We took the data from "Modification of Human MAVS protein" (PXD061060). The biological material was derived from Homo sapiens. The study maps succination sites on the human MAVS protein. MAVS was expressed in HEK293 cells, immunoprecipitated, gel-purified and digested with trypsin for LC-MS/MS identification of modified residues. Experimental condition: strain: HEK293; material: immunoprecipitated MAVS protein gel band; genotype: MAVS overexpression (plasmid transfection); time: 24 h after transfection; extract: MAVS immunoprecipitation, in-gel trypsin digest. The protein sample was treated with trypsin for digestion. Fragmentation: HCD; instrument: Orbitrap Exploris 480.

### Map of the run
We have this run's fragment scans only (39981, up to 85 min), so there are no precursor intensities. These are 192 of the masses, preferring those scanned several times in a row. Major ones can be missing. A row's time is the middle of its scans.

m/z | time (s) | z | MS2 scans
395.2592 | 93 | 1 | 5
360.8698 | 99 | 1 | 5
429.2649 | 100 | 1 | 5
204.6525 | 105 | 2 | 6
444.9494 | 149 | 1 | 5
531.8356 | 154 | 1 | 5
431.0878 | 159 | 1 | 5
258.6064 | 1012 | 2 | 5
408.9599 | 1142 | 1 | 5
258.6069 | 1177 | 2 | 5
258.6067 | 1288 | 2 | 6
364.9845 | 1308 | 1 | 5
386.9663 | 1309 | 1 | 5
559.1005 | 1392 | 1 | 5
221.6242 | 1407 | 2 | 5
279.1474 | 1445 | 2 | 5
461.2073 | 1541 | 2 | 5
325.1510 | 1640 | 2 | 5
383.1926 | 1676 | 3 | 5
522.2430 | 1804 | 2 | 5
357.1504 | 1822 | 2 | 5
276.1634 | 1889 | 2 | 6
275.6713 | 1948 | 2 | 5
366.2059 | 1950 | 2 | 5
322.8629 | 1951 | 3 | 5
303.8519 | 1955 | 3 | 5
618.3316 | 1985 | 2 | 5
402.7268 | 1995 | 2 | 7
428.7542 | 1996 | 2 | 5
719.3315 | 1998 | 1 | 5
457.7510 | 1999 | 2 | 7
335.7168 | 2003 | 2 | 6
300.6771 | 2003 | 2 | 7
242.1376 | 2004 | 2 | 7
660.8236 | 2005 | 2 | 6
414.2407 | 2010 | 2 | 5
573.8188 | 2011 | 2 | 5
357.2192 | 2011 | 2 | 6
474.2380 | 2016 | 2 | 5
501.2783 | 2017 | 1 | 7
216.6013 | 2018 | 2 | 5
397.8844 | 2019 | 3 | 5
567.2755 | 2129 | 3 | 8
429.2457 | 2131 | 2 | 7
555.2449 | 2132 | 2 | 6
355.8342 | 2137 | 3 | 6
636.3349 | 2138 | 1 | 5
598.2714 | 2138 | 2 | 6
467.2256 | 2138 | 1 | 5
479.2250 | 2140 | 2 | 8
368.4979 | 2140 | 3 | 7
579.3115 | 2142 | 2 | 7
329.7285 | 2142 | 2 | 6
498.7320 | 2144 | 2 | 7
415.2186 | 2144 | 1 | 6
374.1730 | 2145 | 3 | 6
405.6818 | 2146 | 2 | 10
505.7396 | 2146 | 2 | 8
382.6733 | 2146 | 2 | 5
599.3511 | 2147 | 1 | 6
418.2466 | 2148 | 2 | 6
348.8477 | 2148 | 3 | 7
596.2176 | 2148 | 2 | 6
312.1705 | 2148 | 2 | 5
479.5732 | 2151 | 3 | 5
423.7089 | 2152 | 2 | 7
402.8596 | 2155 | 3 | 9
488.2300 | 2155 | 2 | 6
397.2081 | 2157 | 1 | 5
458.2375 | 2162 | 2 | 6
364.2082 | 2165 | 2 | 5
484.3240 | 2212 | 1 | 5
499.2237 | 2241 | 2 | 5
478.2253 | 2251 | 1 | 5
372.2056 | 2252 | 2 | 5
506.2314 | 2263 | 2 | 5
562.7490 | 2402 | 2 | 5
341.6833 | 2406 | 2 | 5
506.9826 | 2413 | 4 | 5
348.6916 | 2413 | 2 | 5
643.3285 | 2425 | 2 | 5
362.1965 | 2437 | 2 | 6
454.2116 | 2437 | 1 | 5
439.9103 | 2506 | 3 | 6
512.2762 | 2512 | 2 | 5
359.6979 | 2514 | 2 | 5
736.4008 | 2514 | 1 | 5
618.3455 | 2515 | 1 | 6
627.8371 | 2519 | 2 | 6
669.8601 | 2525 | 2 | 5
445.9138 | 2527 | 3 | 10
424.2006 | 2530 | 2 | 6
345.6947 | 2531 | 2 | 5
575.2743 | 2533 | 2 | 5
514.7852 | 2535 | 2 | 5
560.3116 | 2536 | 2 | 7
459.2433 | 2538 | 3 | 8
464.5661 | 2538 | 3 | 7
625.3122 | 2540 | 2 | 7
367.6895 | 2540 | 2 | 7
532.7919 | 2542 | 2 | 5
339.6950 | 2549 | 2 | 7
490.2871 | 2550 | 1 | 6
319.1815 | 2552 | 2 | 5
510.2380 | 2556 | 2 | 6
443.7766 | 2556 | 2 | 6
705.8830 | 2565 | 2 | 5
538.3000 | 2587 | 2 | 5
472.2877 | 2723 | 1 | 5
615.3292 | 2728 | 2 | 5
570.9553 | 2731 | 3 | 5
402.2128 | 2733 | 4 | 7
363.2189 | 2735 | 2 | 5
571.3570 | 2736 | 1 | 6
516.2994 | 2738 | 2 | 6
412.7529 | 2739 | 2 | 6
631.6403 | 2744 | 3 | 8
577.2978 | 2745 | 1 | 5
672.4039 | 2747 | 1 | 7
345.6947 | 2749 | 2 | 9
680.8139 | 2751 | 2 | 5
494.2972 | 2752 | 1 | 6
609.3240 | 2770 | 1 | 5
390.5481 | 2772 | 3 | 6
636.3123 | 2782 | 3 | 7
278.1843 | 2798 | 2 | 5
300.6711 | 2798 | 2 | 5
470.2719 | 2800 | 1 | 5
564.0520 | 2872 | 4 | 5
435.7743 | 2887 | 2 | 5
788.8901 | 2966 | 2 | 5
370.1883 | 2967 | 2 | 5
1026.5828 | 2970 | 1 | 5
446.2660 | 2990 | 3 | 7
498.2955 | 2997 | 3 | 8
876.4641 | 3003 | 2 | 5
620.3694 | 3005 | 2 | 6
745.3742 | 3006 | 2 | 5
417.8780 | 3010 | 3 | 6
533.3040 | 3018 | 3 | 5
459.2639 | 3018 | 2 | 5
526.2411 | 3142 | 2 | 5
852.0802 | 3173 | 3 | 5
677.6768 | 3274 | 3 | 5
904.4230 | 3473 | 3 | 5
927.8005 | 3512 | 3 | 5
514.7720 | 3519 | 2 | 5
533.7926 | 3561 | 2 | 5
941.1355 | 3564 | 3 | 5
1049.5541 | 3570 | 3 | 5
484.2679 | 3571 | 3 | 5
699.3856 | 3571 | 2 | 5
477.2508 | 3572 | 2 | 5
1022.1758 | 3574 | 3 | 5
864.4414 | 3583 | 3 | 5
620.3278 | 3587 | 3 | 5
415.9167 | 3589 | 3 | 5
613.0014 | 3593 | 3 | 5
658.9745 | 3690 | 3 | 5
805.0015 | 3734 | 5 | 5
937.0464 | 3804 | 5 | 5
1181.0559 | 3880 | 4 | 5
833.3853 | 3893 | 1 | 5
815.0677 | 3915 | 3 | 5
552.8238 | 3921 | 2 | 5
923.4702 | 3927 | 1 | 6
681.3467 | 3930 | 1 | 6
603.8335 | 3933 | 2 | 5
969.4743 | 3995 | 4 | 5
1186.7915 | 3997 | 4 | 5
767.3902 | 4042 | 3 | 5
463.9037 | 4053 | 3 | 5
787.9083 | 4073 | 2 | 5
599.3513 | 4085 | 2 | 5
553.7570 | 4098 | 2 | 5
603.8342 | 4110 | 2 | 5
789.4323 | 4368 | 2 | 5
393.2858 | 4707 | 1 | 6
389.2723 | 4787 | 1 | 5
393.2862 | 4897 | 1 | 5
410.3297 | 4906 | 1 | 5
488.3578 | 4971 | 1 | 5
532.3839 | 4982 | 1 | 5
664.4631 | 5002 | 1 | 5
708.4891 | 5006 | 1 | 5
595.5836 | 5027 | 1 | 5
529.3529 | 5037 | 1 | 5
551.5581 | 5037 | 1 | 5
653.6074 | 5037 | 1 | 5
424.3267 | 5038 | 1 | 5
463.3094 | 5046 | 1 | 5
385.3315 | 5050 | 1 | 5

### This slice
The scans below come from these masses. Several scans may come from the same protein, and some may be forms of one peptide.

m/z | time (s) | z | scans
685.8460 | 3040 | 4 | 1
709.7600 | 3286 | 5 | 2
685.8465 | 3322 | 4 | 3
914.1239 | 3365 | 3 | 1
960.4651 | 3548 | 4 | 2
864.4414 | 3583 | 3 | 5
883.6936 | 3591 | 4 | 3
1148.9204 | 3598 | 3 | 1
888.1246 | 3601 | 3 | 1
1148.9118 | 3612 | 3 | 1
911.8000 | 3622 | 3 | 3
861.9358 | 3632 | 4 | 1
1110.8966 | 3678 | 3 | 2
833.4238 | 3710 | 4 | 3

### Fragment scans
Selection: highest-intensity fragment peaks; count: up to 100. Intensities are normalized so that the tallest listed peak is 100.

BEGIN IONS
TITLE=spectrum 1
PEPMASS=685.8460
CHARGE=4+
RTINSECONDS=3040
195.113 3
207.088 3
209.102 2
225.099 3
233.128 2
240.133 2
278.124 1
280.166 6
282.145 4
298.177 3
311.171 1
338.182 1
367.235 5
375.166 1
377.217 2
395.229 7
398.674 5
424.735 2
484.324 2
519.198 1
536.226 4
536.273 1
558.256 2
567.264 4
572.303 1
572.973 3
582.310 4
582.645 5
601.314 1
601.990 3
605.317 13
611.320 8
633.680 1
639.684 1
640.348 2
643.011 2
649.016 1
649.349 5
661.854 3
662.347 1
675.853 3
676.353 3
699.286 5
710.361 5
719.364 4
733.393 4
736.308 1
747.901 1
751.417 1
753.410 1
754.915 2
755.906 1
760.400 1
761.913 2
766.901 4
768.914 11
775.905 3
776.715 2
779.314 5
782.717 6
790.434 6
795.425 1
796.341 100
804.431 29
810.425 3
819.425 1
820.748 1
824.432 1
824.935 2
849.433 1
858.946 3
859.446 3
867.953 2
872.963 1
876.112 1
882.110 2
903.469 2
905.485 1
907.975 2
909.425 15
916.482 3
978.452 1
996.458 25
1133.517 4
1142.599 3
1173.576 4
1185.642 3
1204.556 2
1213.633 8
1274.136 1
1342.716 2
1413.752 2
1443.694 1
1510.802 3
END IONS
Rank 1: PPSLPAERPGPPTPAAAHSIPYNSC[+57.0215]R (prob. 0.98)
Matched peaks:
796.341  y(6)
804.431  b(17)²⁺
996.458  y(8)
909.425  y(7)
768.914  b(16)²⁺
611.320  b(19)³⁺
395.229  b(4)
280.166  int(PSL-H2O)
782.717  y(22)³⁺
649.349  b(13)²⁺
367.235  a(4)
582.645  b(18)³⁺+i
398.674  y(6)²⁺
699.286  y(5)
779.314  y(6)-NH3
1133.517  y(9)
733.393  b(15)²⁺
567.264  y(9)²⁺
1173.576  y(22)²⁺
282.145  b(3)
536.226  y(4)
582.310  b(18)³⁺
298.177  int(PSL)
225.099  int(HS)
916.482  b(19)²⁺
195.113  b(2)
207.088  int(HS-H2O)
1204.556  y(10)
377.217  b(4)-H2O
558.256  y(9)-H2O²⁺
209.102  int(AH)
640.348  b(13)-H2O²⁺
240.133  int(PAA)
424.735  b(8)²⁺
1443.694  y(13)
760.400  b(16)-NH3²⁺
872.963  b(18)²⁺
311.171  int(PAAA)
375.166  int(PYN)
978.452  y(8)-H2O
519.198  y(4)-NH3
338.182  int(HSI)
795.425  b(17)-H2O²⁺
649.016  b(20)³⁺

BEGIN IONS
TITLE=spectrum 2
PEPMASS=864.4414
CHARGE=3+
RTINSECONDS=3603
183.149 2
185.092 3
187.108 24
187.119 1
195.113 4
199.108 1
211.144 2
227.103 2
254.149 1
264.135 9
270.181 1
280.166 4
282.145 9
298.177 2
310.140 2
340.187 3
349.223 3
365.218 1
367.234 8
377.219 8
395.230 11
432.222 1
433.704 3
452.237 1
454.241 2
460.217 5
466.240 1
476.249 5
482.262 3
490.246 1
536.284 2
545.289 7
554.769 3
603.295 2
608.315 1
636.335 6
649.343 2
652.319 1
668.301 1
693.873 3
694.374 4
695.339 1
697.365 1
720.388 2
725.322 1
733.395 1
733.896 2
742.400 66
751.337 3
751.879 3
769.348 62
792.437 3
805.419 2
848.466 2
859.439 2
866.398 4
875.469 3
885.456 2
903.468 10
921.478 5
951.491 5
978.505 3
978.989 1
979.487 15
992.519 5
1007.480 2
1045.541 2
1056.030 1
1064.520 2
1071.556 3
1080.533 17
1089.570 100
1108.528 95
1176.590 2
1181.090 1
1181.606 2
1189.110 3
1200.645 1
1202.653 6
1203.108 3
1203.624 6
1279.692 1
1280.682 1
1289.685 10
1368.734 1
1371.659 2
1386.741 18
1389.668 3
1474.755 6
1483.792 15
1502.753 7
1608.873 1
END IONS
Rank 1: TSDRPPDPLEPPSLPAERPGPPTPA (prob. 0.99)
Matched peaks:
1089.570  y(11)
1108.528  b(10)
742.400  y(15)²⁺
769.348  b(7)
187.108  y(2)
1386.741  y(14)
1080.533  a(10)
979.487  b(9)
1483.792  y(15)
395.230  int(PPSL)
1289.685  y(13)
903.468  y(9)-H2O
264.135  int(PPS-H2O)
282.145  int(PPS)
545.289  y(11)²⁺
1502.753  b(14)
636.335  y(7)
1202.653  y(12)
1474.755  a(14)
992.519  y(10)
460.217  b(4)
921.478  y(9)
951.491  a(9)
280.166  int(PSL-H2O)
866.398  b(8)
195.113  int(PP)
694.374  y(14)²⁺+i
693.873  y(14)²⁺
792.437  y(8)
482.262  y(5)
751.879  b(14)²⁺
185.092  int(PS)
1203.108  b(23)²⁺
1389.668  b(13)
554.769  b(10)²⁺
340.187  int(PLE)
1071.556  y(11)-H2O
978.505  b(18)²⁺
433.704  b(8)²⁺
751.337  b(7)-H2O
211.144  int(PL)
536.284  y(11)-H2O²⁺
298.177  int(PSL)
603.295  b(11)²⁺
183.149  int(PL-CO)
227.103  int(EP)
310.140  int(PPD)
1371.659  b(13)-H2O
733.896  y(15)-H2O²⁺+i
454.241  int(PAER)
695.339  b(13)²⁺
432.222  a(4)
452.237  y(9)-H2O²⁺
733.395  y(15)-H2O²⁺
490.246  b(9)²⁺
466.240  int(DRPP)
199.108  int(PT)
1368.734  y(14)-H2O
608.315  int(PAERPG)

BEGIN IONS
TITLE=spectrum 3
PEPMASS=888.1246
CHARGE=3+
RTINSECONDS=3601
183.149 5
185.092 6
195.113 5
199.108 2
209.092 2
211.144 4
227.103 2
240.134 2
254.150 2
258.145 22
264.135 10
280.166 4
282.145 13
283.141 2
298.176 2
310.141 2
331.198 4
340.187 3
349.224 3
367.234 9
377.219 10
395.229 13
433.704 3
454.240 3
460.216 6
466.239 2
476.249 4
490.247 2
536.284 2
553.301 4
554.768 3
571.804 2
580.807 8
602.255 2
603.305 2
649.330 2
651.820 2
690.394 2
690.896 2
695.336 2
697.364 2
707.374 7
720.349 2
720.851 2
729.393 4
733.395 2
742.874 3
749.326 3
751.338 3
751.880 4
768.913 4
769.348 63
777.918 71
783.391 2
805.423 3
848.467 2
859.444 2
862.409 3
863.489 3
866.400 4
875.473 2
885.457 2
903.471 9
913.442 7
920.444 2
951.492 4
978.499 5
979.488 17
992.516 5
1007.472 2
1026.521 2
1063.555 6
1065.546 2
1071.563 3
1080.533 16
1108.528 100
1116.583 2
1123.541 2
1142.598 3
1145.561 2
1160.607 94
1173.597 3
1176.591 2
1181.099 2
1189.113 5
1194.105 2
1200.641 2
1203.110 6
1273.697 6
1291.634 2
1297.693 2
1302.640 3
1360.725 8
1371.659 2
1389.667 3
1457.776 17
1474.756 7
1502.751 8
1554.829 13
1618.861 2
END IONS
Compared with scan 2, the neutral mass is about 71.05 Da heavier. Recurring here: scan 2's b(10), b(10)²⁺, b(13), b(13)²⁺, b(14), b(14)²⁺, b(18)²⁺ and b(23)²⁺. Shifted by that mass: scan 2's y(5) to 553.301 (y(6) here), y(7) to 707.374 (y(8) here), y(9) to 992.516 (y(10) here), y(10) to 1063.555 (y(11) here), y(11) to 1160.607 (y(12) here).
Rank 1: TSDRPPDPLEPPSLPAERPGPPTPAA (prob. 0.99)
Matched peaks:
1108.528  b(10)
1160.607  y(12)
777.918  y(16)²⁺
769.348  b(7)
258.145  y(3)
1457.776  y(15)
979.488  b(9)
1080.533  a(10)
282.145  int(PPS)
1554.829  y(16)
395.229  int(PPSL)
264.135  int(PPS-H2O)
1502.751  b(14)
1360.725  y(14)
580.807  y(12)²⁺
1474.756  a(14)
707.374  y(8)
1203.110  b(23)²⁺
1063.555  y(11)
460.216  b(4)
185.092  int(PS)
1273.697  y(13)
183.149  int(PL-CO)
978.499  b(18)²⁺
992.516  y(10)
195.113  int(PP)
280.166  int(PSL-H2O)
211.144  int(PL)
951.492  a(9)
866.400  b(8)
729.393  y(15)²⁺
768.913  y(16)-H2O²⁺
553.301  y(6)
751.880  b(14)²⁺
751.338  b(7)-H2O
340.187  int(PLE)
1389.667  b(13)
1142.598  y(12)-H2O
742.874  b(14)-H2O²⁺
433.704  b(8)²⁺
554.768  b(10)²⁺
1302.640  b(12)
454.240  int(PAER)
227.103  int(EP)
298.176  int(PSL)
199.108  int(PT)
1371.659  b(13)-H2O
310.141  int(PPD)
1194.105  b(23)-H2O²⁺
571.804  y(12)-H2O²⁺
490.247  b(9)²⁺
240.134  y(3)-H2O
466.239  int(DRPP)
695.336  b(13)²⁺
651.820  b(12)²⁺
209.092  int(EP-H2O)

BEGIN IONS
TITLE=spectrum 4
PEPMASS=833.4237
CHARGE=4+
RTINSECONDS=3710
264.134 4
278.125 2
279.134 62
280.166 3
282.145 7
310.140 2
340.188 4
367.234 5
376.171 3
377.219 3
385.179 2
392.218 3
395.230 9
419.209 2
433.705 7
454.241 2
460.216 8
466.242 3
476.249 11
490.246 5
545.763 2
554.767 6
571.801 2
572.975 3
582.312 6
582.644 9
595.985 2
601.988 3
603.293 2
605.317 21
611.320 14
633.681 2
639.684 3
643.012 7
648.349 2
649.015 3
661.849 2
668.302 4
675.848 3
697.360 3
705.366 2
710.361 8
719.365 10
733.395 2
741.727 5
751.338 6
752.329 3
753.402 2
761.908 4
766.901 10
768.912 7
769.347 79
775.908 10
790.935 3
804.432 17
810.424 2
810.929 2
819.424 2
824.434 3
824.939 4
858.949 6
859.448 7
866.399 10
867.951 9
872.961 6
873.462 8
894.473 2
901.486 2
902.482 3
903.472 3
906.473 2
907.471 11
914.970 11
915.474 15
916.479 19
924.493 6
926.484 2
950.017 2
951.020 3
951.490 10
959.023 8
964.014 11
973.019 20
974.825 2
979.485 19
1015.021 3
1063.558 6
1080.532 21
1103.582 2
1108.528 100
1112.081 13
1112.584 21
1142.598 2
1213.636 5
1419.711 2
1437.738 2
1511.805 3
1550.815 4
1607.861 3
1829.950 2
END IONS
Compared with scan 3, this peptide measures about 668.31 Da heavier. Shared peaks include that scan's b(4), b(7), b(8), b(8)²⁺, b(9), b(9)²⁺, b(10) and b(10)²⁺. Moved by the same mass, divided by the ion's charge: that scan's y(12)²⁺ to 914.970 (y(18)²⁺ here), y(15)²⁺ to 1063.558 (y(21)²⁺ here), y(16)²⁺ to 1112.081 (y(22)²⁺ here).
Rank 1: TSDRPPDPLEPPSLPAERPGPPTPAAAHSIPY (prob. 0.90)
Matched peaks:
1108.528  b(10)
769.347  b(7)
279.134  y(2)
1112.584  y(22)²⁺+i
1080.532  a(10)
979.485  b(9)
915.474  y(18)²⁺+i
611.320  y(12)²⁺
1112.081  y(22)²⁺
914.970  y(18)²⁺
951.490  b(28)³⁺
866.399  b(8)
395.230  int(PPSL)
460.216  b(4)
433.705  b(8)²⁺
282.145  int(PPS)
751.338  b(7)-H2O
1063.558  y(21)²⁺
554.767  b(10)²⁺
741.727  y(22)³⁺
490.246  b(9)²⁺
340.188  int(PLE)
264.134  int(PPS-H2O)
1015.021  y(20)²⁺
752.329  b(7)-NH3
392.218  y(3)
376.171  b(7)-H2O²⁺
466.242  int(DRPP)
545.763  b(10)-H2O²⁺
603.293  b(11)²⁺
310.140  int(PPD)
454.241  int(PAER)
385.179  b(7)²⁺

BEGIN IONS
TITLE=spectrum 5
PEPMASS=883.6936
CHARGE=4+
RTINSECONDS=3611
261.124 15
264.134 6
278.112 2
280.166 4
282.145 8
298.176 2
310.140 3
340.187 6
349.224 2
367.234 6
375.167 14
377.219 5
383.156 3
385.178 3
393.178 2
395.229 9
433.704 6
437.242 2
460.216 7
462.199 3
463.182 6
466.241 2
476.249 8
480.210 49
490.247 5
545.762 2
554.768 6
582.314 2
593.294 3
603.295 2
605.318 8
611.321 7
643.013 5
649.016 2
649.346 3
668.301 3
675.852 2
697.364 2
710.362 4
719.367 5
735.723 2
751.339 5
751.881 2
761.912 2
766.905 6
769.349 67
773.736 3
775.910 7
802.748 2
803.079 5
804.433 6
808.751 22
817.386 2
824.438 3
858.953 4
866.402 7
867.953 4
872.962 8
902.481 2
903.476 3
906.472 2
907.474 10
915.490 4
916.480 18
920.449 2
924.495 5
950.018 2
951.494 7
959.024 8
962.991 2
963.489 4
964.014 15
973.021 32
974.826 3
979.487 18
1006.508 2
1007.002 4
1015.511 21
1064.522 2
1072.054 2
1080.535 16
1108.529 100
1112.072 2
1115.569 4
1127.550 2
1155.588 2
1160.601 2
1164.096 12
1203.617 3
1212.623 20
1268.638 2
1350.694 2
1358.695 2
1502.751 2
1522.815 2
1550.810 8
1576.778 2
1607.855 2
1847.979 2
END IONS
Against scan 4, this peptide measures about 201.08 Da heavier. Recurring here: that scan's b(8), b(8)²⁺, b(9), b(9)²⁺, b(10), b(10)²⁺, b(11)²⁺ and b(28)³⁺. Moved by the same mass, divided by the ion's charge: that scan's y(2) to 480.210 (y(4) here), y(3) to 593.294 (y(5) here), y(18)²⁺ to 1015.511 (y(20)²⁺ here), y(20)²⁺ to 1115.569 (y(22)²⁺ here), y(21)²⁺ to 1164.096 (y(23)²⁺ here).
Rank 1: TSDRPPDPLEPPSLPAERPGPPTPAAAHSIPYNS (prob. 0.90)
Matched peaks:
1108.529  b(10)
769.349  b(7)
480.210  y(4)
808.751  y(24)³⁺
1015.511  y(20)²⁺
1212.623  y(24)²⁺
979.487  b(9)
1080.535  a(10)
261.124  int(PY)
375.167  int(PYN)
1164.096  y(23)²⁺
395.229  int(PPSL)
282.145  int(PPS)
951.494  b(28)³⁺
460.216  b(4)
866.402  b(8)
554.768  b(10)²⁺
463.182  y(4)-NH3
264.134  int(PPS-H2O)
433.704  b(8)²⁺
340.187  int(PLE)
751.339  b(7)-H2O
490.247  b(9)²⁺
280.166  int(PSL-H2O)
1007.002  y(20)-NH3²⁺
1115.569  y(22)²⁺
593.294  y(5)
462.199  y(4)-H2O
383.156  y(3)
310.140  int(PPD)
1203.617  y(24)-H2O²⁺
385.178  b(7)²⁺
1155.588  y(23)-NH3²⁺
1502.751  b(14)
1127.550  y(11)
817.386  y(7)
751.881  b(14)²⁺
466.241  int(DRPP)
603.295  b(11)²⁺
1006.508  y(20)-H2O²⁺
278.112  int(YN)
298.176  int(PSL)
1072.054  y(21)²⁺
1576.778  y(16)
1268.638  y(25)-NH3²⁺
545.762  b(10)-H2O²⁺
437.242  int(PLEP)

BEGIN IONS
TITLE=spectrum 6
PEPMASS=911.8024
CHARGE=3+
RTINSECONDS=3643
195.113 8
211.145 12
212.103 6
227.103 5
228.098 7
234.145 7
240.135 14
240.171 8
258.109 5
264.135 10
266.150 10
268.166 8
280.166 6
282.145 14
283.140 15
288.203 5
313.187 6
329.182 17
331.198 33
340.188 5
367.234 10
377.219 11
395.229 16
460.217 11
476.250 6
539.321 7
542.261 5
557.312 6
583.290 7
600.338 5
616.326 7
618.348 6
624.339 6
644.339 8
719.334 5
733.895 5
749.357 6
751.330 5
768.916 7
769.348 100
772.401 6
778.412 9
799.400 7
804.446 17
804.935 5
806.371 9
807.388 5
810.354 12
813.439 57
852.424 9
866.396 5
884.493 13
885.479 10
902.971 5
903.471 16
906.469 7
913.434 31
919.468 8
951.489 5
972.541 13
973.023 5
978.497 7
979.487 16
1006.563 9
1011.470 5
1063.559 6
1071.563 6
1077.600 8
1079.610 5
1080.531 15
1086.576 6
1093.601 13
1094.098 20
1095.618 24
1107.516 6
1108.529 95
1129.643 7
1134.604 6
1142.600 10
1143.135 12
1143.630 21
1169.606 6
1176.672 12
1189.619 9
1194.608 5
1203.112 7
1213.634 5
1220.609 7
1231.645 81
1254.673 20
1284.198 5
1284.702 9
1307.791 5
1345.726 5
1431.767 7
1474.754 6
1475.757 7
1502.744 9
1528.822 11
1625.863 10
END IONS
Compared with scan 3, the neutral mass is about 71.03 Da heavier. Recurring here: scan 3's b(4), b(7), b(8), b(9), b(10), b(14), b(18)²⁺ and b(23)²⁺. Moved by the same mass: that scan's y(3) to 329.182 (y(4) here), y(6) to 624.339 (y(7) here), y(8) to 778.412 (y(9) here), y(10) to 1063.559 (y(11) here), y(11) to 1134.604 (y(12) here).
Rank 1: TSDRPPDPLEPPSLPAERPGPPTPAAA (prob. 0.99)
Matched peaks:
769.348  b(7)
1108.529  b(10)
1231.645  y(13)
813.439  y(17)²⁺
329.182  y(4)
395.229  int(PPSL)
979.487  b(9)
1080.531  a(10)
282.145  int(PPS)
240.135  int(PAA)
211.145  int(PL)
1528.822  y(16)
460.217  b(4)
264.135  int(PPS-H2O)
1625.863  y(17)
1502.744  b(14)
778.412  y(9)
195.113  int(PP)
1203.112  b(23)²⁺
1431.767  y(15)
978.497  b(18)²⁺
1475.757  a(14)+i
616.326  y(13)²⁺
1474.754  a(14)
624.339  y(7)
1134.604  y(12)
1063.559  y(11)
340.188  int(PLE)
1213.634  y(13)-H2O
951.489  a(9)
227.103  int(EP)
751.330  b(7)-H2O
1194.608  b(23)-NH3²⁺
866.396  b(8)

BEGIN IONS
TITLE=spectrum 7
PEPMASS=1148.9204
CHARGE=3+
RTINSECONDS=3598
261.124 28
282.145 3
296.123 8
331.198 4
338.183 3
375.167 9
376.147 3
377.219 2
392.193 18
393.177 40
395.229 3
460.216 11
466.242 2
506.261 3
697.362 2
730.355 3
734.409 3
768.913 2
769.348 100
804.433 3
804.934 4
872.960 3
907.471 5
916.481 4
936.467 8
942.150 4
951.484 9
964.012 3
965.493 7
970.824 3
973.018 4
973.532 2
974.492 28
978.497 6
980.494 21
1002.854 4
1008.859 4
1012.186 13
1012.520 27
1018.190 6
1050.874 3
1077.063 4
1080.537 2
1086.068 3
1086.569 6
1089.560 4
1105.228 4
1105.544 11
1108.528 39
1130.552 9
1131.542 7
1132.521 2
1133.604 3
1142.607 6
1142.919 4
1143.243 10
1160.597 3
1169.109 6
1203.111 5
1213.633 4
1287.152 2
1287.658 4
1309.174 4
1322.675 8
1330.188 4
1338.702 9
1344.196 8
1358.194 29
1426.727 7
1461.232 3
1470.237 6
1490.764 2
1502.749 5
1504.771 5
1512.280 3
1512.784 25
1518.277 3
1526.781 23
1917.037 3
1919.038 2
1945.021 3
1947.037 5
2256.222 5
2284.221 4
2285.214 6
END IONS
Relative to scan 5, this peptide measures about 87.01 Da lighter. Recurring here: scan 5's b(4), b(7), b(10) and b(14). Moved by the same mass, divided by the ion's charge: scan 5's y(24)²⁺ to 1169.109 (y(23)²⁺ here).
Rank 1: TSDRPPDPLEPPSLPAERPGPPTPAAAHSIPYN (prob. 0.90)
Matched peaks:
769.348  b(7)
393.177  y(3)
1108.528  b(10)
1358.194  b(27)²⁺
261.124  int(PY)
1526.781  b(30)²⁺
392.193  y(7)-H2O²⁺
460.216  b(4)
1143.243  precursor-NH3³⁺
375.167  y(3)-H2O
1338.702  y(26)²⁺
1322.675  b(26)²⁺
296.123  y(2)
1426.727  b(28)²⁺
1169.109  y(23)²⁺
1470.237  b(29)²⁺
978.497  b(18)²⁺
1502.749  b(14)
1203.111  b(23)²⁺
1142.919  precursor-H2O³⁺
1287.658  b(25)²⁺+i
1330.188  y(26)-NH3²⁺
1518.277  b(30)-NH3²⁺
506.261  y(4)
376.147  y(3)-NH3
1461.232  b(29)-H2O²⁺
395.229  int(PPSL)
1160.597  y(23)-NH3²⁺
282.145  int(PPS)
338.183  int(HSI)
730.355  y(6)
466.242  int(DRPP)
1287.152  b(25)²⁺
1080.537  a(10)

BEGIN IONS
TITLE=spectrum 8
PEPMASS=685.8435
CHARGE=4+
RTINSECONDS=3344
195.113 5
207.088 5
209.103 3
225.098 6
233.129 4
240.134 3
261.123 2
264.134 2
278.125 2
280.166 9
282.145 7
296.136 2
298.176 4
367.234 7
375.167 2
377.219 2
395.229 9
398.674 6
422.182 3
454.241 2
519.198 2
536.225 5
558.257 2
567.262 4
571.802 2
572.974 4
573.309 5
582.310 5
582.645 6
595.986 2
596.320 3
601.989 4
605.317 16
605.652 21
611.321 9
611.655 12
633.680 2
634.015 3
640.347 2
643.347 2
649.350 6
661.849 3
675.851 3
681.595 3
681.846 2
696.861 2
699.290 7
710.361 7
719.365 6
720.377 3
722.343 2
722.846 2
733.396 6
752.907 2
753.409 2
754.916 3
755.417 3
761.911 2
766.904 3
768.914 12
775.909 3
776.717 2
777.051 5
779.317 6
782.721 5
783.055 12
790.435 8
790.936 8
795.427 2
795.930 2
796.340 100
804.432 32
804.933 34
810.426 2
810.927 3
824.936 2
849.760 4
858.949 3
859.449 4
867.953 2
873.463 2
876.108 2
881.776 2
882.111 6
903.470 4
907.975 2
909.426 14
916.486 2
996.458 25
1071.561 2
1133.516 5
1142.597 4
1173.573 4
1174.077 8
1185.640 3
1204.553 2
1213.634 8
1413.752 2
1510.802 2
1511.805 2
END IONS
Same precursor as scan 1, but 5 min later. The peaks in common include scan 1's y(6)²⁺, y(7), y(8), y(9), y(9)²⁺, y(10), y(22)²⁺ and y(22)³⁺.
Rank 1: PPSLPAERPGPPTPAAAHSIPYNSC[+57.0215]R (prob. 0.99)
Matched peaks:
796.340  y(6)
804.933  b(17)²⁺+i
804.432  b(17)²⁺
996.458  y(8)
909.426  y(7)
768.914  b(16)²⁺
611.655  b(19)³⁺+i
783.055  y(22)³⁺+i
611.321  b(19)³⁺
395.229  b(4)
280.166  int(PSL-H2O)
1174.077  y(22)²⁺+i
282.145  b(3)
699.290  y(5)
367.234  a(4)
779.317  y(6)-NH3
582.645  b(18)³⁺+i
225.098  int(HS)
649.350  b(13)²⁺
398.674  y(6)²⁺
733.396  b(15)²⁺
882.111  y(25)³⁺+i
782.721  y(22)³⁺
207.088  int(HS-H2O)
536.225  y(4)
582.310  b(18)³⁺
195.113  b(2)
1133.516  y(9)
298.176  int(PSL)
233.129  int(PY-CO)
1173.573  y(22)²⁺
567.262  y(9)²⁺
240.134  int(PAA)
209.103  int(AH)
681.595  precursor-NH3⁴⁺
422.182  y(3)
375.167  int(PYN)
377.219  b(4)-H2O
640.347  b(13)-H2O²⁺
916.486  b(19)²⁺
558.257  y(9)-H2O²⁺
261.123  int(PY)
264.134  b(3)-H2O
454.241  int(PAER)
881.776  y(25)³⁺
795.930  b(17)-H2O²⁺+i
519.198  y(4)-NH3
278.125  int(AHS-H2O)
681.846  precursor-NH3⁴⁺+i
795.427  b(17)-H2O²⁺
722.846  y(13)²⁺+i
1204.553  y(10)
722.343  y(13)²⁺
296.136  int(AHS)

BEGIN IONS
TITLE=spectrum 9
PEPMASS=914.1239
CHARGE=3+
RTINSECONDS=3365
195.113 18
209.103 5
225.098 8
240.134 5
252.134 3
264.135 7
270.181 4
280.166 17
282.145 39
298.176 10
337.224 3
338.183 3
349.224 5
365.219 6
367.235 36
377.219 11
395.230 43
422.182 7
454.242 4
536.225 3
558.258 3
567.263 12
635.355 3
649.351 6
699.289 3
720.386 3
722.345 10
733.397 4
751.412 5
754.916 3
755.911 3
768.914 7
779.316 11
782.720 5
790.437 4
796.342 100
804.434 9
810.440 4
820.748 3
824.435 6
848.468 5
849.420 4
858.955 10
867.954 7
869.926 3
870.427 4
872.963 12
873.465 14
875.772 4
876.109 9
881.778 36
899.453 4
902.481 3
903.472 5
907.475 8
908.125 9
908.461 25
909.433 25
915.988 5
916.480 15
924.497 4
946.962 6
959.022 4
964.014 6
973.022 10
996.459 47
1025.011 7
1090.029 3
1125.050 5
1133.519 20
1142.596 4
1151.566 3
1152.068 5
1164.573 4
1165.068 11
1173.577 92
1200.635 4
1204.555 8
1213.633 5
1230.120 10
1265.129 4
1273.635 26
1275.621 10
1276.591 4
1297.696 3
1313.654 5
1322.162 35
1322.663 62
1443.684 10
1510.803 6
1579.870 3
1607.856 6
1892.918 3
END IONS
The same neutral mass as scan 8, in a different charge state and at about the same time. Shared peaks include scan 8's y(7), y(8), y(9), y(9)²⁺, y(10), y(13)²⁺, y(22)²⁺ and y(25)³⁺.
Rank 1: PPSLPAERPGPPTPAAAHSIPYNSC[+57.0215]R (prob. 0.99)
Matched peaks:
796.342  y(6)
1173.577  y(22)²⁺
1322.663  y(25)²⁺+i
996.459  y(8)
395.230  b(4)
282.145  b(3)
881.778  y(25)³⁺
367.235  a(4)
1322.162  y(25)²⁺
1273.635  y(24)²⁺
908.461  precursor-NH3³⁺
909.433  y(7)
1133.519  y(9)
195.113  b(2)
280.166  int(PSL-H2O)
916.480  b(19)²⁺
873.465  b(18)²⁺+i
567.263  y(9)²⁺
872.963  b(18)²⁺
377.219  b(4)-H2O
1165.068  y(22)-NH3²⁺
779.316  y(6)-NH3
722.345  y(13)²⁺
973.022  b(20)²⁺
1443.684  y(13)
1230.120  y(23)²⁺
298.176  int(PSL)
804.434  b(17)²⁺
908.125  precursor-H2O³⁺
1204.555  y(10)
907.475  b(19)-H2O²⁺
225.098  int(HS)
422.182  y(3)
768.914  b(16)²⁺
264.135  b(3)-H2O
1025.011  y(19)²⁺
946.962  y(18)²⁺
649.351  b(13)²⁺
964.014  b(20)-H2O²⁺
1607.856  b(17)
1125.050  y(21)²⁺
240.134  int(PAA)
1313.654  y(25)-NH3²⁺
848.468  b(8)
209.103  int(AH)
1265.129  y(24)-NH3²⁺
454.242  int(PAER)
870.427  y(16)²⁺+i
733.397  b(15)²⁺
849.420  y(24)³⁺
1164.573  y(22)-H2O²⁺
558.258  y(9)-H2O²⁺
1892.918  y(18)
1297.696  b(13)
869.926  y(16)²⁺
338.183  int(HSI)
1579.870  a(17)
699.289  y(5)
252.134  int(PGP)
536.225  y(4)

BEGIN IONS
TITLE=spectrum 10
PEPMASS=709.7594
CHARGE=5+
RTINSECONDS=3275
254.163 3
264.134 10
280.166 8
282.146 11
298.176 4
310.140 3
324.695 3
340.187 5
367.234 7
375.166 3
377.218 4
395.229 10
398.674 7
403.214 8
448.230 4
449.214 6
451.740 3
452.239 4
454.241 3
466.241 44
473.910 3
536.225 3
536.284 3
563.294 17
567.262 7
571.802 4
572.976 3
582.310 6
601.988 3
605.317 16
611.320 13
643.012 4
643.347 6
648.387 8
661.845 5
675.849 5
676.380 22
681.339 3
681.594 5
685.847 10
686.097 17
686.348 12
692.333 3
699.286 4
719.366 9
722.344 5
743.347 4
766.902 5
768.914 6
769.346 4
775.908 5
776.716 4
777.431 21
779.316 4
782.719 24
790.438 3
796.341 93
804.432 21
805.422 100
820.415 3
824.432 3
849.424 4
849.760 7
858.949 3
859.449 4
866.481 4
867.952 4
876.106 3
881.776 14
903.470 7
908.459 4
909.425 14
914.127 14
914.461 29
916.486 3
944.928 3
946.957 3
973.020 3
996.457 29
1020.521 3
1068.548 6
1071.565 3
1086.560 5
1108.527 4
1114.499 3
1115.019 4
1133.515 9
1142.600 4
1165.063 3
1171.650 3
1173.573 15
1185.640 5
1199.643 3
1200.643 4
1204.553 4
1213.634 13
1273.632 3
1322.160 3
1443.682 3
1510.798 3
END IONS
Compared with scan 1, this peptide measures about 804.41 Da heavier. Shared peaks include scan 1's y(7), y(8), y(9), y(9)²⁺, y(10), y(13), y(22)²⁺ and y(22)³⁺. Shifted by that mass: scan 1's b(3) to 1086.560 (b(10) here), b(4) to 1199.643 (b(11) here).
Rank 1: RPPDPLEPPSLPAERPGPPTPAAAHSIPYNSC[+57.0215]R (prob. 0.99)
Matched peaks:
805.422  b(7)
796.341  y(6)
466.241  b(4)
914.461  y(26)³⁺+i
996.457  y(8)
782.719  y(22)³⁺
676.380  b(6)
777.431  a(7)
563.294  b(5)
1173.573  y(22)²⁺
909.425  y(7)
881.776  y(25)³⁺
914.127  y(26)³⁺
282.146  int(PPS)
395.229  int(PPSL)
264.134  int(PPS-H2O)
1133.515  y(9)
403.214  b(7)²⁺
280.166  int(PSL-H2O)
648.387  a(6)
567.262  y(9)²⁺
849.760  y(24)³⁺+i
398.674  y(6)²⁺
1068.548  b(10)-H2O
449.214  b(4)-NH3
340.187  int(PLE)
1086.560  b(10)
722.344  y(13)²⁺
699.286  y(5)
779.316  y(6)-NH3
298.176  int(PSL)
1204.553  y(10)
849.424  y(24)³⁺
1200.643  b(11)+i
448.230  b(4)-H2O
451.740  b(8)²⁺
254.163  b(2)
310.140  int(PPD)
1322.160  y(25)²⁺
1273.632  y(24)²⁺
820.415  y(23)³⁺
1199.643  b(11)
454.241  int(PAER)
536.225  y(4)
375.166  int(PYN)
1171.650  a(11)
1443.682  y(13)
1165.063  y(22)-NH3²⁺
946.957  y(18)²⁺

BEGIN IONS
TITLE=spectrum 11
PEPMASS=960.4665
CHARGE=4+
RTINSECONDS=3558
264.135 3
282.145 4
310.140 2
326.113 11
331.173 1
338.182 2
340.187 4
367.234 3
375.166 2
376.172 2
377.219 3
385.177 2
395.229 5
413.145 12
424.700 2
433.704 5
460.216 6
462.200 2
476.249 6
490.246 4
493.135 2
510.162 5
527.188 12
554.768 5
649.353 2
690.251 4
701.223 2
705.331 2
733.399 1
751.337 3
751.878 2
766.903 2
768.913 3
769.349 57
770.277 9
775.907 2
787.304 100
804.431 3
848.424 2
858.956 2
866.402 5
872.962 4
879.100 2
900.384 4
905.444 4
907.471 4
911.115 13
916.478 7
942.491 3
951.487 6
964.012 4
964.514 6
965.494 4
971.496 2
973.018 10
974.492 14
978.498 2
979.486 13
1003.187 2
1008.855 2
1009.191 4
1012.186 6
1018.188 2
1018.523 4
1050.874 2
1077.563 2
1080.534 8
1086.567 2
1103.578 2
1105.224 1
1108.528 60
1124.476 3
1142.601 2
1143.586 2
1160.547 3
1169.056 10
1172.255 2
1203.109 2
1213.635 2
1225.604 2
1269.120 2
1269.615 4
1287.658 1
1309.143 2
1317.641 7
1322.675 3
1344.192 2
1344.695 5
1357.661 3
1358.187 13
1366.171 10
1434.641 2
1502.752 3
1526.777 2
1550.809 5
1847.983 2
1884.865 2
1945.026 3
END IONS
Against scan 5, the neutral mass is about 307.09 Da heavier. Recurring here: that scan's b(8)²⁺, b(9), b(9)²⁺, b(10), b(10)²⁺, b(14), b(14)²⁺ and b(28)³⁺. Shifted by that mass: that scan's y(3) to 690.251 (y(5) here), y(4) to 787.304 (y(6) here), y(5) to 900.384 (y(7) here), y(7) to 1124.476 (y(9) here), y(11) to 1434.641 (y(13) here).
Rank 1: TSDRPPDPLEPPSLPAERPGPPTPAAAHSIPYNSC[+47.9847]R (prob. 0.85)
Matched peaks:
787.304  y(6)
1108.528  b(10)
769.349  b(7)
1358.187  b(27)²⁺
979.486  b(9)
911.115  y(26)³⁺
413.145  y(3)
527.188  y(4)
326.113  y(2)
1169.056  y(22)²⁺
1366.171  y(26)²⁺
770.277  y(6)-NH3
1080.534  a(10)
1317.641  y(25)²⁺
951.487  b(28)³⁺
460.216  b(4)
510.162  y(4)-NH3
866.402  b(8)
554.768  b(10)²⁺
433.704  b(8)²⁺
395.229  int(PPSL)
282.145  int(PPS)
340.187  int(PLE)
690.251  y(5)
900.384  y(7)
1018.523  b(30)³⁺+i
1269.615  y(24)²⁺+i
490.246  b(9)²⁺
1322.675  b(26)²⁺
751.337  b(7)-H2O
1357.661  y(26)-NH3²⁺
1160.547  y(22)-NH3²⁺
1502.752  b(14)
1124.476  y(9)
264.135  int(PPS-H2O)
1143.586  b(22)-H2O²⁺
1203.109  b(23)²⁺
978.498  b(18)²⁺
1434.641  y(13)
1526.777  b(30)²⁺
376.172  b(7)-H2O²⁺
1269.120  y(24)²⁺
751.878  b(14)²⁺
1018.188  b(30)³⁺
338.182  int(HSI)
375.166  int(PYN)
462.200  int(PYNS)
310.140  int(PPD)
385.177  b(7)²⁺
424.700  b(8)-H2O²⁺
1225.604  y(23)²⁺

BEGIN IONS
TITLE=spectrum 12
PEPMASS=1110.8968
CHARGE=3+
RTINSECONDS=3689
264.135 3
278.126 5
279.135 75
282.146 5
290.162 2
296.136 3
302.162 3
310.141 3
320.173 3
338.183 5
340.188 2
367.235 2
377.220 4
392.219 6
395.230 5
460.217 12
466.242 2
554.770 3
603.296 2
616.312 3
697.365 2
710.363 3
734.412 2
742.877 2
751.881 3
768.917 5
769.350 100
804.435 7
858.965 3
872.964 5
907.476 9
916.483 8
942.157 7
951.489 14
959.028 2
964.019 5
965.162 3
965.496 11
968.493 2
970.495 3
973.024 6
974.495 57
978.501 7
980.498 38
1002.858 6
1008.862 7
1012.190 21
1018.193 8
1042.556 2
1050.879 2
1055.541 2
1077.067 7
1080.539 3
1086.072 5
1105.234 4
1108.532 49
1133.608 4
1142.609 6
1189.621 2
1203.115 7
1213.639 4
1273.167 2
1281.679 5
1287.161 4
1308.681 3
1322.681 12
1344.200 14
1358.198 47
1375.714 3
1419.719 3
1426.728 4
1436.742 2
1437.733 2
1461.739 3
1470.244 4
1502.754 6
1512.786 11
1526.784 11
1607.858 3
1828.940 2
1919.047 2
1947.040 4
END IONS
Same neutral mass as scan 4, in a different charge state and at about the same time. Shared peaks include that scan's b(4), b(7), b(10), b(10)²⁺, b(11)²⁺, y(2) and y(3).
Rank 1: TSDRPPDPLEPPSLPAERPGPPTPAAAHSIPY (prob. 0.90)
Matched peaks:
769.350  b(7)
279.135  y(2)
1108.532  b(10)
1358.198  b(27)²⁺
460.217  b(4)
1322.681  b(26)²⁺
1526.784  b(30)²⁺
978.501  b(18)²⁺
1203.115  b(23)²⁺
392.219  y(3)
1502.754  b(14)
1281.679  y(25)²⁺
338.183  int(HSI)
278.126  int(AHS-H2O)
282.146  int(PPS)
395.230  int(PPSL)
1426.728  b(28)²⁺
1470.244  b(29)²⁺
1105.234  precursor-NH3³⁺
1287.161  b(25)²⁺
1461.739  b(29)-NH3²⁺
296.136  int(AHS)
264.135  int(PPS-H2O)
320.173  int(HSI-H2O)
1080.539  a(10)
554.770  b(10)²⁺
616.312  y(5)
751.881  b(14)²⁺
1375.714  y(14)
310.141  int(PPD)
466.242  int(DRPP)
1828.940  y(18)
742.877  b(14)-H2O²⁺
340.188  int(PLE)
1055.541  b(20)²⁺
603.296  b(11)²⁺
1273.167  y(25)-NH3²⁺

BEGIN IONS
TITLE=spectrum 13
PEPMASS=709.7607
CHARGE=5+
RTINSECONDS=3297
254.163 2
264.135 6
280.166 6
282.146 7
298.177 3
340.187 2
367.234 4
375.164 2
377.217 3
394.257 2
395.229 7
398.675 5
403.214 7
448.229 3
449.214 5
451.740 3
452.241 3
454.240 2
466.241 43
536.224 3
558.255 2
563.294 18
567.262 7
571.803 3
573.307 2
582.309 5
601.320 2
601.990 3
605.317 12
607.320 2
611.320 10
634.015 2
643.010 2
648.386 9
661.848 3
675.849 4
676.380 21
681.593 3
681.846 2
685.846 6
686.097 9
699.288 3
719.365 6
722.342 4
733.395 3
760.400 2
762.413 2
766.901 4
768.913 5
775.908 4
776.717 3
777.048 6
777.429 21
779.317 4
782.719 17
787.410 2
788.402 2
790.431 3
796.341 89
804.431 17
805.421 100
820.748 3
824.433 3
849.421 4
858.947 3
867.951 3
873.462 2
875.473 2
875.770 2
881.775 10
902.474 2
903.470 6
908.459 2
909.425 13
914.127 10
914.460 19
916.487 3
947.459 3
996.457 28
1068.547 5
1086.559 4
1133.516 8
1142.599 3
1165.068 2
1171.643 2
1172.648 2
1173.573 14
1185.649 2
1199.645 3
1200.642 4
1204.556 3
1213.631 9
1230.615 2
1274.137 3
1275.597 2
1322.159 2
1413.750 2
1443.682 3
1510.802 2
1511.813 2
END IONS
The same precursor as scan 10 and at about the same time. Shared peaks include that scan's y(13), y(13)²⁺, y(22)²⁺, y(22)³⁺, y(24)³⁺, y(25)²⁺, y(25)³⁺ and y(26)³⁺.
Rank 1: RPPDPLEPPSLPAERPGPPTPAAAHSIPYNSC[+57.0215]R (prob. 0.99)
Matched peaks:
805.421  b(7)
796.341  y(6)
466.241  b(4)
996.457  y(8)
777.429  a(7)
676.380  b(6)
914.460  y(26)³⁺+i
563.294  b(5)
782.719  y(22)³⁺
1173.573  y(22)²⁺
909.425  y(7)
881.775  y(25)³⁺
914.127  y(26)³⁺
648.386  a(6)
1133.516  y(9)
567.262  y(9)²⁺
403.214  b(7)²⁺
395.229  int(PPSL)
282.146  int(PPS)
264.135  int(PPS-H2O)
280.166  int(PSL-H2O)
449.214  b(4)-NH3
398.675  y(6)²⁺
1068.547  b(10)-H2O
1086.559  b(10)
722.342  y(13)²⁺
849.421  y(24)³⁺
779.317  y(6)-NH3
1200.642  b(11)+i
1204.556  y(10)
699.288  y(5)
448.229  b(4)-H2O
1443.682  y(13)
536.224  y(4)
452.241  b(8)²⁺+i
1199.645  b(11)
451.740  b(8)²⁺
298.177  int(PSL)
340.187  int(PLE)
254.163  b(2)
1172.648  a(11)+i
787.410  b(7)-H2O
558.255  y(9)-H2O²⁺
1171.643  a(11)
902.474  b(8)
1322.159  y(25)²⁺
1165.068  y(22)-NH3²⁺
375.164  int(PYN)
1275.597  y(11)
454.240  int(PAER)
875.473  b(16)²⁺

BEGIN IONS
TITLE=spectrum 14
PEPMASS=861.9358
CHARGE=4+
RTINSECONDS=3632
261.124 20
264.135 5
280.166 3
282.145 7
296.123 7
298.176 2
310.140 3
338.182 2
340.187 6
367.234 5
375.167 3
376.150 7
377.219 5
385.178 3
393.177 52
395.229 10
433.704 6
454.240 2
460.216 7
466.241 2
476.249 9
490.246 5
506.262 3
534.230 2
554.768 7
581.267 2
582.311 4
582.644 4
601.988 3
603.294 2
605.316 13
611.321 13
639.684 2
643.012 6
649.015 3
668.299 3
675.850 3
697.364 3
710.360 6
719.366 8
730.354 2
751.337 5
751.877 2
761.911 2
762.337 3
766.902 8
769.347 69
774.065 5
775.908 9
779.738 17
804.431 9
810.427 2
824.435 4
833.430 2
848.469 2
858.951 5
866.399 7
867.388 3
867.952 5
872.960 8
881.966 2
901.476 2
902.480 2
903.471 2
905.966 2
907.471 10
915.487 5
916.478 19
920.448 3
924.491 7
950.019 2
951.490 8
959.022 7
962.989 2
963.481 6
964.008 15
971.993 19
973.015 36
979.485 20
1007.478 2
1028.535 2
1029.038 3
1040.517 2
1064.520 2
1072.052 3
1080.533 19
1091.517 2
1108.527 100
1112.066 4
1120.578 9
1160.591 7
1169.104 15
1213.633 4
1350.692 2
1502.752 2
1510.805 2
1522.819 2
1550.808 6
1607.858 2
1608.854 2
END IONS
Same neutral mass as scan 7, at another charge. Recurring here: scan 7's b(7), b(10), b(14), y(2), y(3), y(4), y(6) and y(23)²⁺.
Rank 1: TSDRPPDPLEPPSLPAERPGPPTPAAAHSIPYN (prob. 0.99)
Matched peaks:
1108.527  b(10)
769.347  b(7)
393.177  y(3)
261.124  int(PY)
979.485  b(9)
971.993  y(19)²⁺
1080.533  a(10)
779.738  y(23)³⁺
1169.104  y(23)²⁺
395.229  int(PPSL)
1120.578  y(22)²⁺
951.490  b(28)³⁺
376.150  y(3)-NH3
554.768  b(10)²⁺
866.399  b(8)
282.145  int(PPS)
1160.591  y(23)-NH3²⁺
460.216  b(4)
296.123  y(2)
340.187  int(PLE)
433.704  b(8)²⁺
264.135  int(PPS-H2O)
490.246  b(9)²⁺
751.337  b(7)-H2O
1112.066  y(22)-NH3²⁺
506.262  y(4)
280.166  int(PSL-H2O)
1072.052  y(21)²⁺
1029.038  y(20)²⁺+i
385.178  b(7)²⁺
375.167  y(3)-H2O
310.140  int(PPD)
1502.752  b(14)
751.877  b(14)²⁺
1040.517  y(10)
466.241  int(DRPP)
962.989  y(19)-H2O²⁺
603.294  b(11)²⁺
1028.535  y(20)²⁺
338.182  int(HSI)
298.176  int(PSL)
730.354  y(6)
454.240  int(PAER)

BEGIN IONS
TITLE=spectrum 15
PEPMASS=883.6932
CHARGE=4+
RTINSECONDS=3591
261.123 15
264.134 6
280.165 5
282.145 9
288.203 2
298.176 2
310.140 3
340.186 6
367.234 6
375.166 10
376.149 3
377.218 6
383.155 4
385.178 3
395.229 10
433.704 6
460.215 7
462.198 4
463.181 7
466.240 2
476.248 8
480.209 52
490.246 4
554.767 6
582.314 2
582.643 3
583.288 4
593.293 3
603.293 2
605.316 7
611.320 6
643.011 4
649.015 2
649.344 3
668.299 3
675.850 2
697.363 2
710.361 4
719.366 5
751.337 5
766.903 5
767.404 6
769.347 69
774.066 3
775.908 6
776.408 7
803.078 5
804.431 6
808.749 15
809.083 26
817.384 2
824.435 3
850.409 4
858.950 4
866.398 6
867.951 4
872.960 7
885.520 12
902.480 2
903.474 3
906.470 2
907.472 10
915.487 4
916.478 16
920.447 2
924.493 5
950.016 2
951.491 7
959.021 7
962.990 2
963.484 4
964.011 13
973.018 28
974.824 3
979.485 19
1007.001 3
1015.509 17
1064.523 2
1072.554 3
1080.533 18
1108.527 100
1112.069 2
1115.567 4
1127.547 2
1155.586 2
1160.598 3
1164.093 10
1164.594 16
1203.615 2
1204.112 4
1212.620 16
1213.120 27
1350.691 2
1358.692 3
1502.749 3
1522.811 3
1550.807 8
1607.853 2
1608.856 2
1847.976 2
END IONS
Same precursor as scan 5 and at about the same time. Shared peaks include that scan's y(5), y(7), y(11), y(20)²⁺, y(22)²⁺, y(23)²⁺, y(24)²⁺ and y(24)³⁺.
Rank 1: TSDRPPDPLEPPSLPAERPGPPTPAAAHSIPYNS (prob. 0.90)
Matched peaks:
1108.527  b(10)
769.347  b(7)
480.209  y(4)
1213.120  y(24)²⁺+i
809.083  y(24)³⁺+i
979.485  b(9)
1080.533  a(10)
1015.509  y(20)²⁺
1212.620  y(24)²⁺
1164.594  y(23)²⁺+i
808.749  y(24)³⁺
261.123  int(PY)
375.166  int(PYN)
395.229  int(PPSL)
1164.093  y(23)²⁺
282.145  int(PPS)
463.181  y(4)-NH3
460.215  b(4)
951.491  b(28)³⁺
866.398  b(8)
433.704  b(8)²⁺
264.134  int(PPS-H2O)
554.767  b(10)²⁺
340.186  int(PLE)
751.337  b(7)-H2O
280.165  int(PSL-H2O)
490.246  b(9)²⁺
1204.112  y(24)-NH3²⁺
383.155  y(3)
462.198  y(4)-H2O
1115.567  y(22)²⁺
1007.001  y(20)-NH3²⁺
310.140  int(PPD)
593.293  y(5)
385.178  b(7)²⁺
1502.749  b(14)
1155.586  y(23)-NH3²⁺
298.176  int(PSL)
1203.615  y(24)-H2O²⁺
1127.547  y(11)
817.384  y(7)
466.240  int(DRPP)
603.293  b(11)²⁺

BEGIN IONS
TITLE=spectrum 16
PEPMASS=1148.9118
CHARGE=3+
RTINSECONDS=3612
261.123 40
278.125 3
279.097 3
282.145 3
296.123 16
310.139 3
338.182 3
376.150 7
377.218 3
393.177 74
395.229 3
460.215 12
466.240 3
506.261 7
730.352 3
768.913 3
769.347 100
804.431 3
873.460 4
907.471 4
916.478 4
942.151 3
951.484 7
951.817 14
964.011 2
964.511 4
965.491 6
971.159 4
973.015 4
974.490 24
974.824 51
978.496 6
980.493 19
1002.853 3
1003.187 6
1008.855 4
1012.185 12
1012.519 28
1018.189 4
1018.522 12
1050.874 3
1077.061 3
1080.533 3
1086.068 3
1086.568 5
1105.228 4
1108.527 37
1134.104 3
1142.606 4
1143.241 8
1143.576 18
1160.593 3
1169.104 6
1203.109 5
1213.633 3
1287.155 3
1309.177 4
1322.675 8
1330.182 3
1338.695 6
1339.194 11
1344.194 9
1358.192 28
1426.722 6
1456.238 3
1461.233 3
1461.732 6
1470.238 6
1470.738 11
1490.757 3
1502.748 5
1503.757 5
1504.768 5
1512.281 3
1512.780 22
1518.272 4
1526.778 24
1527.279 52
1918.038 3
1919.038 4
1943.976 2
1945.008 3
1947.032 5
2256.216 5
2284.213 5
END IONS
The same neutral mass as scan 14, at another charge and at about the same time. Shared peaks include that scan's b(7), b(10), b(14), y(2), y(3), y(4), y(6) and y(23)²⁺.
Rank 1: TSDRPPDPLEPPSLPAERPGPPTPAAAHSIPYN (prob. 0.90)
Matched peaks:
769.347  b(7)
393.177  y(3)
1527.279  b(30)²⁺+i
261.123  int(PY)
1108.527  b(10)
1358.192  b(27)²⁺
1526.778  b(30)²⁺
1143.576  b(22)-H2O²⁺
296.123  y(2)
460.215  b(4)
1470.738  b(29)²⁺+i
1339.194  y(26)²⁺+i
1322.675  b(26)²⁺
1143.241  precursor-NH3³⁺
376.150  y(3)-NH3
506.261  y(4)
1426.722  b(28)²⁺
1338.695  y(26)²⁺
1169.104  y(23)²⁺
1461.732  b(29)-NH3²⁺
978.496  b(18)²⁺
1470.238  b(29)²⁺
1504.768  b(14)+2i
1503.757  b(14)+i
1502.748  b(14)
1203.109  b(23)²⁺
1518.272  b(30)-NH3²⁺
282.145  int(PPS)
395.229  int(PPSL)
1330.182  y(26)-NH3²⁺
1160.593  y(23)-NH3²⁺
338.182  int(HSI)
310.139  int(PPD)
730.352  y(6)
466.240  int(DRPP)
1080.533  a(10)
1287.155  b(25)²⁺
1461.233  b(29)-H2O²⁺
279.097  y(2)-NH3

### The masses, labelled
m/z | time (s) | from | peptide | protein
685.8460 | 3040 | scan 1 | PPSLPAERPGPPTPAAAHSIPYNSC[+57.0215]R | MAVS
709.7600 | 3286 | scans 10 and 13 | RPPDPLEPPSLPAERPGPPTPAAAHSIPYNSC[+57.0215]R | MAVS
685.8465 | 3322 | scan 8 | PPSLPAERPGPPTPAAAHSIPYNSC[+57.0215]R | MAVS
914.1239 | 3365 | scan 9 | PPSLPAERPGPPTPAAAHSIPYNSC[+57.0215]R | MAVS
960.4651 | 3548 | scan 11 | TSDRPPDPLEPPSLPAERPGPPTPAAAHSIPYNSC[+47.9847]R | MAVS
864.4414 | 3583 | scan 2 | TSDRPPDPLEPPSLPAERPGPPTPA | MAVS
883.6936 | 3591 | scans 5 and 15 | TSDRPPDPLEPPSLPAERPGPPTPAAAHSIPYNS | MAVS
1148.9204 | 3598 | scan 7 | TSDRPPDPLEPPSLPAERPGPPTPAAAHSIPYN | MAVS
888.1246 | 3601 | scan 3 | TSDRPPDPLEPPSLPAERPGPPTPAA | MAVS
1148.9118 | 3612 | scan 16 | TSDRPPDPLEPPSLPAERPGPPTPAAAHSIPYN | MAVS
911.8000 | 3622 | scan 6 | TSDRPPDPLEPPSLPAERPGPPTPAAA | MAVS
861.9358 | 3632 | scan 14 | TSDRPPDPLEPPSLPAERPGPPTPAAAHSIPYN | MAVS
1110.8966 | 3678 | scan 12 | TSDRPPDPLEPPSLPAERPGPPTPAAAHSIPY | MAVS
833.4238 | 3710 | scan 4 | TSDRPPDPLEPPSLPAERPGPPTPAAAHSIPY | MAVS

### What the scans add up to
- Scans 1, 2, 3, 4, 5, 6, 7, 8, 9, 10, 11, 12, 13, 14, 15 and 16: 9 peptides of Mitochondrial antiviral-signaling protein (MAVS, Q7Z434). These scans cover residues 99-134 of its 540 residues.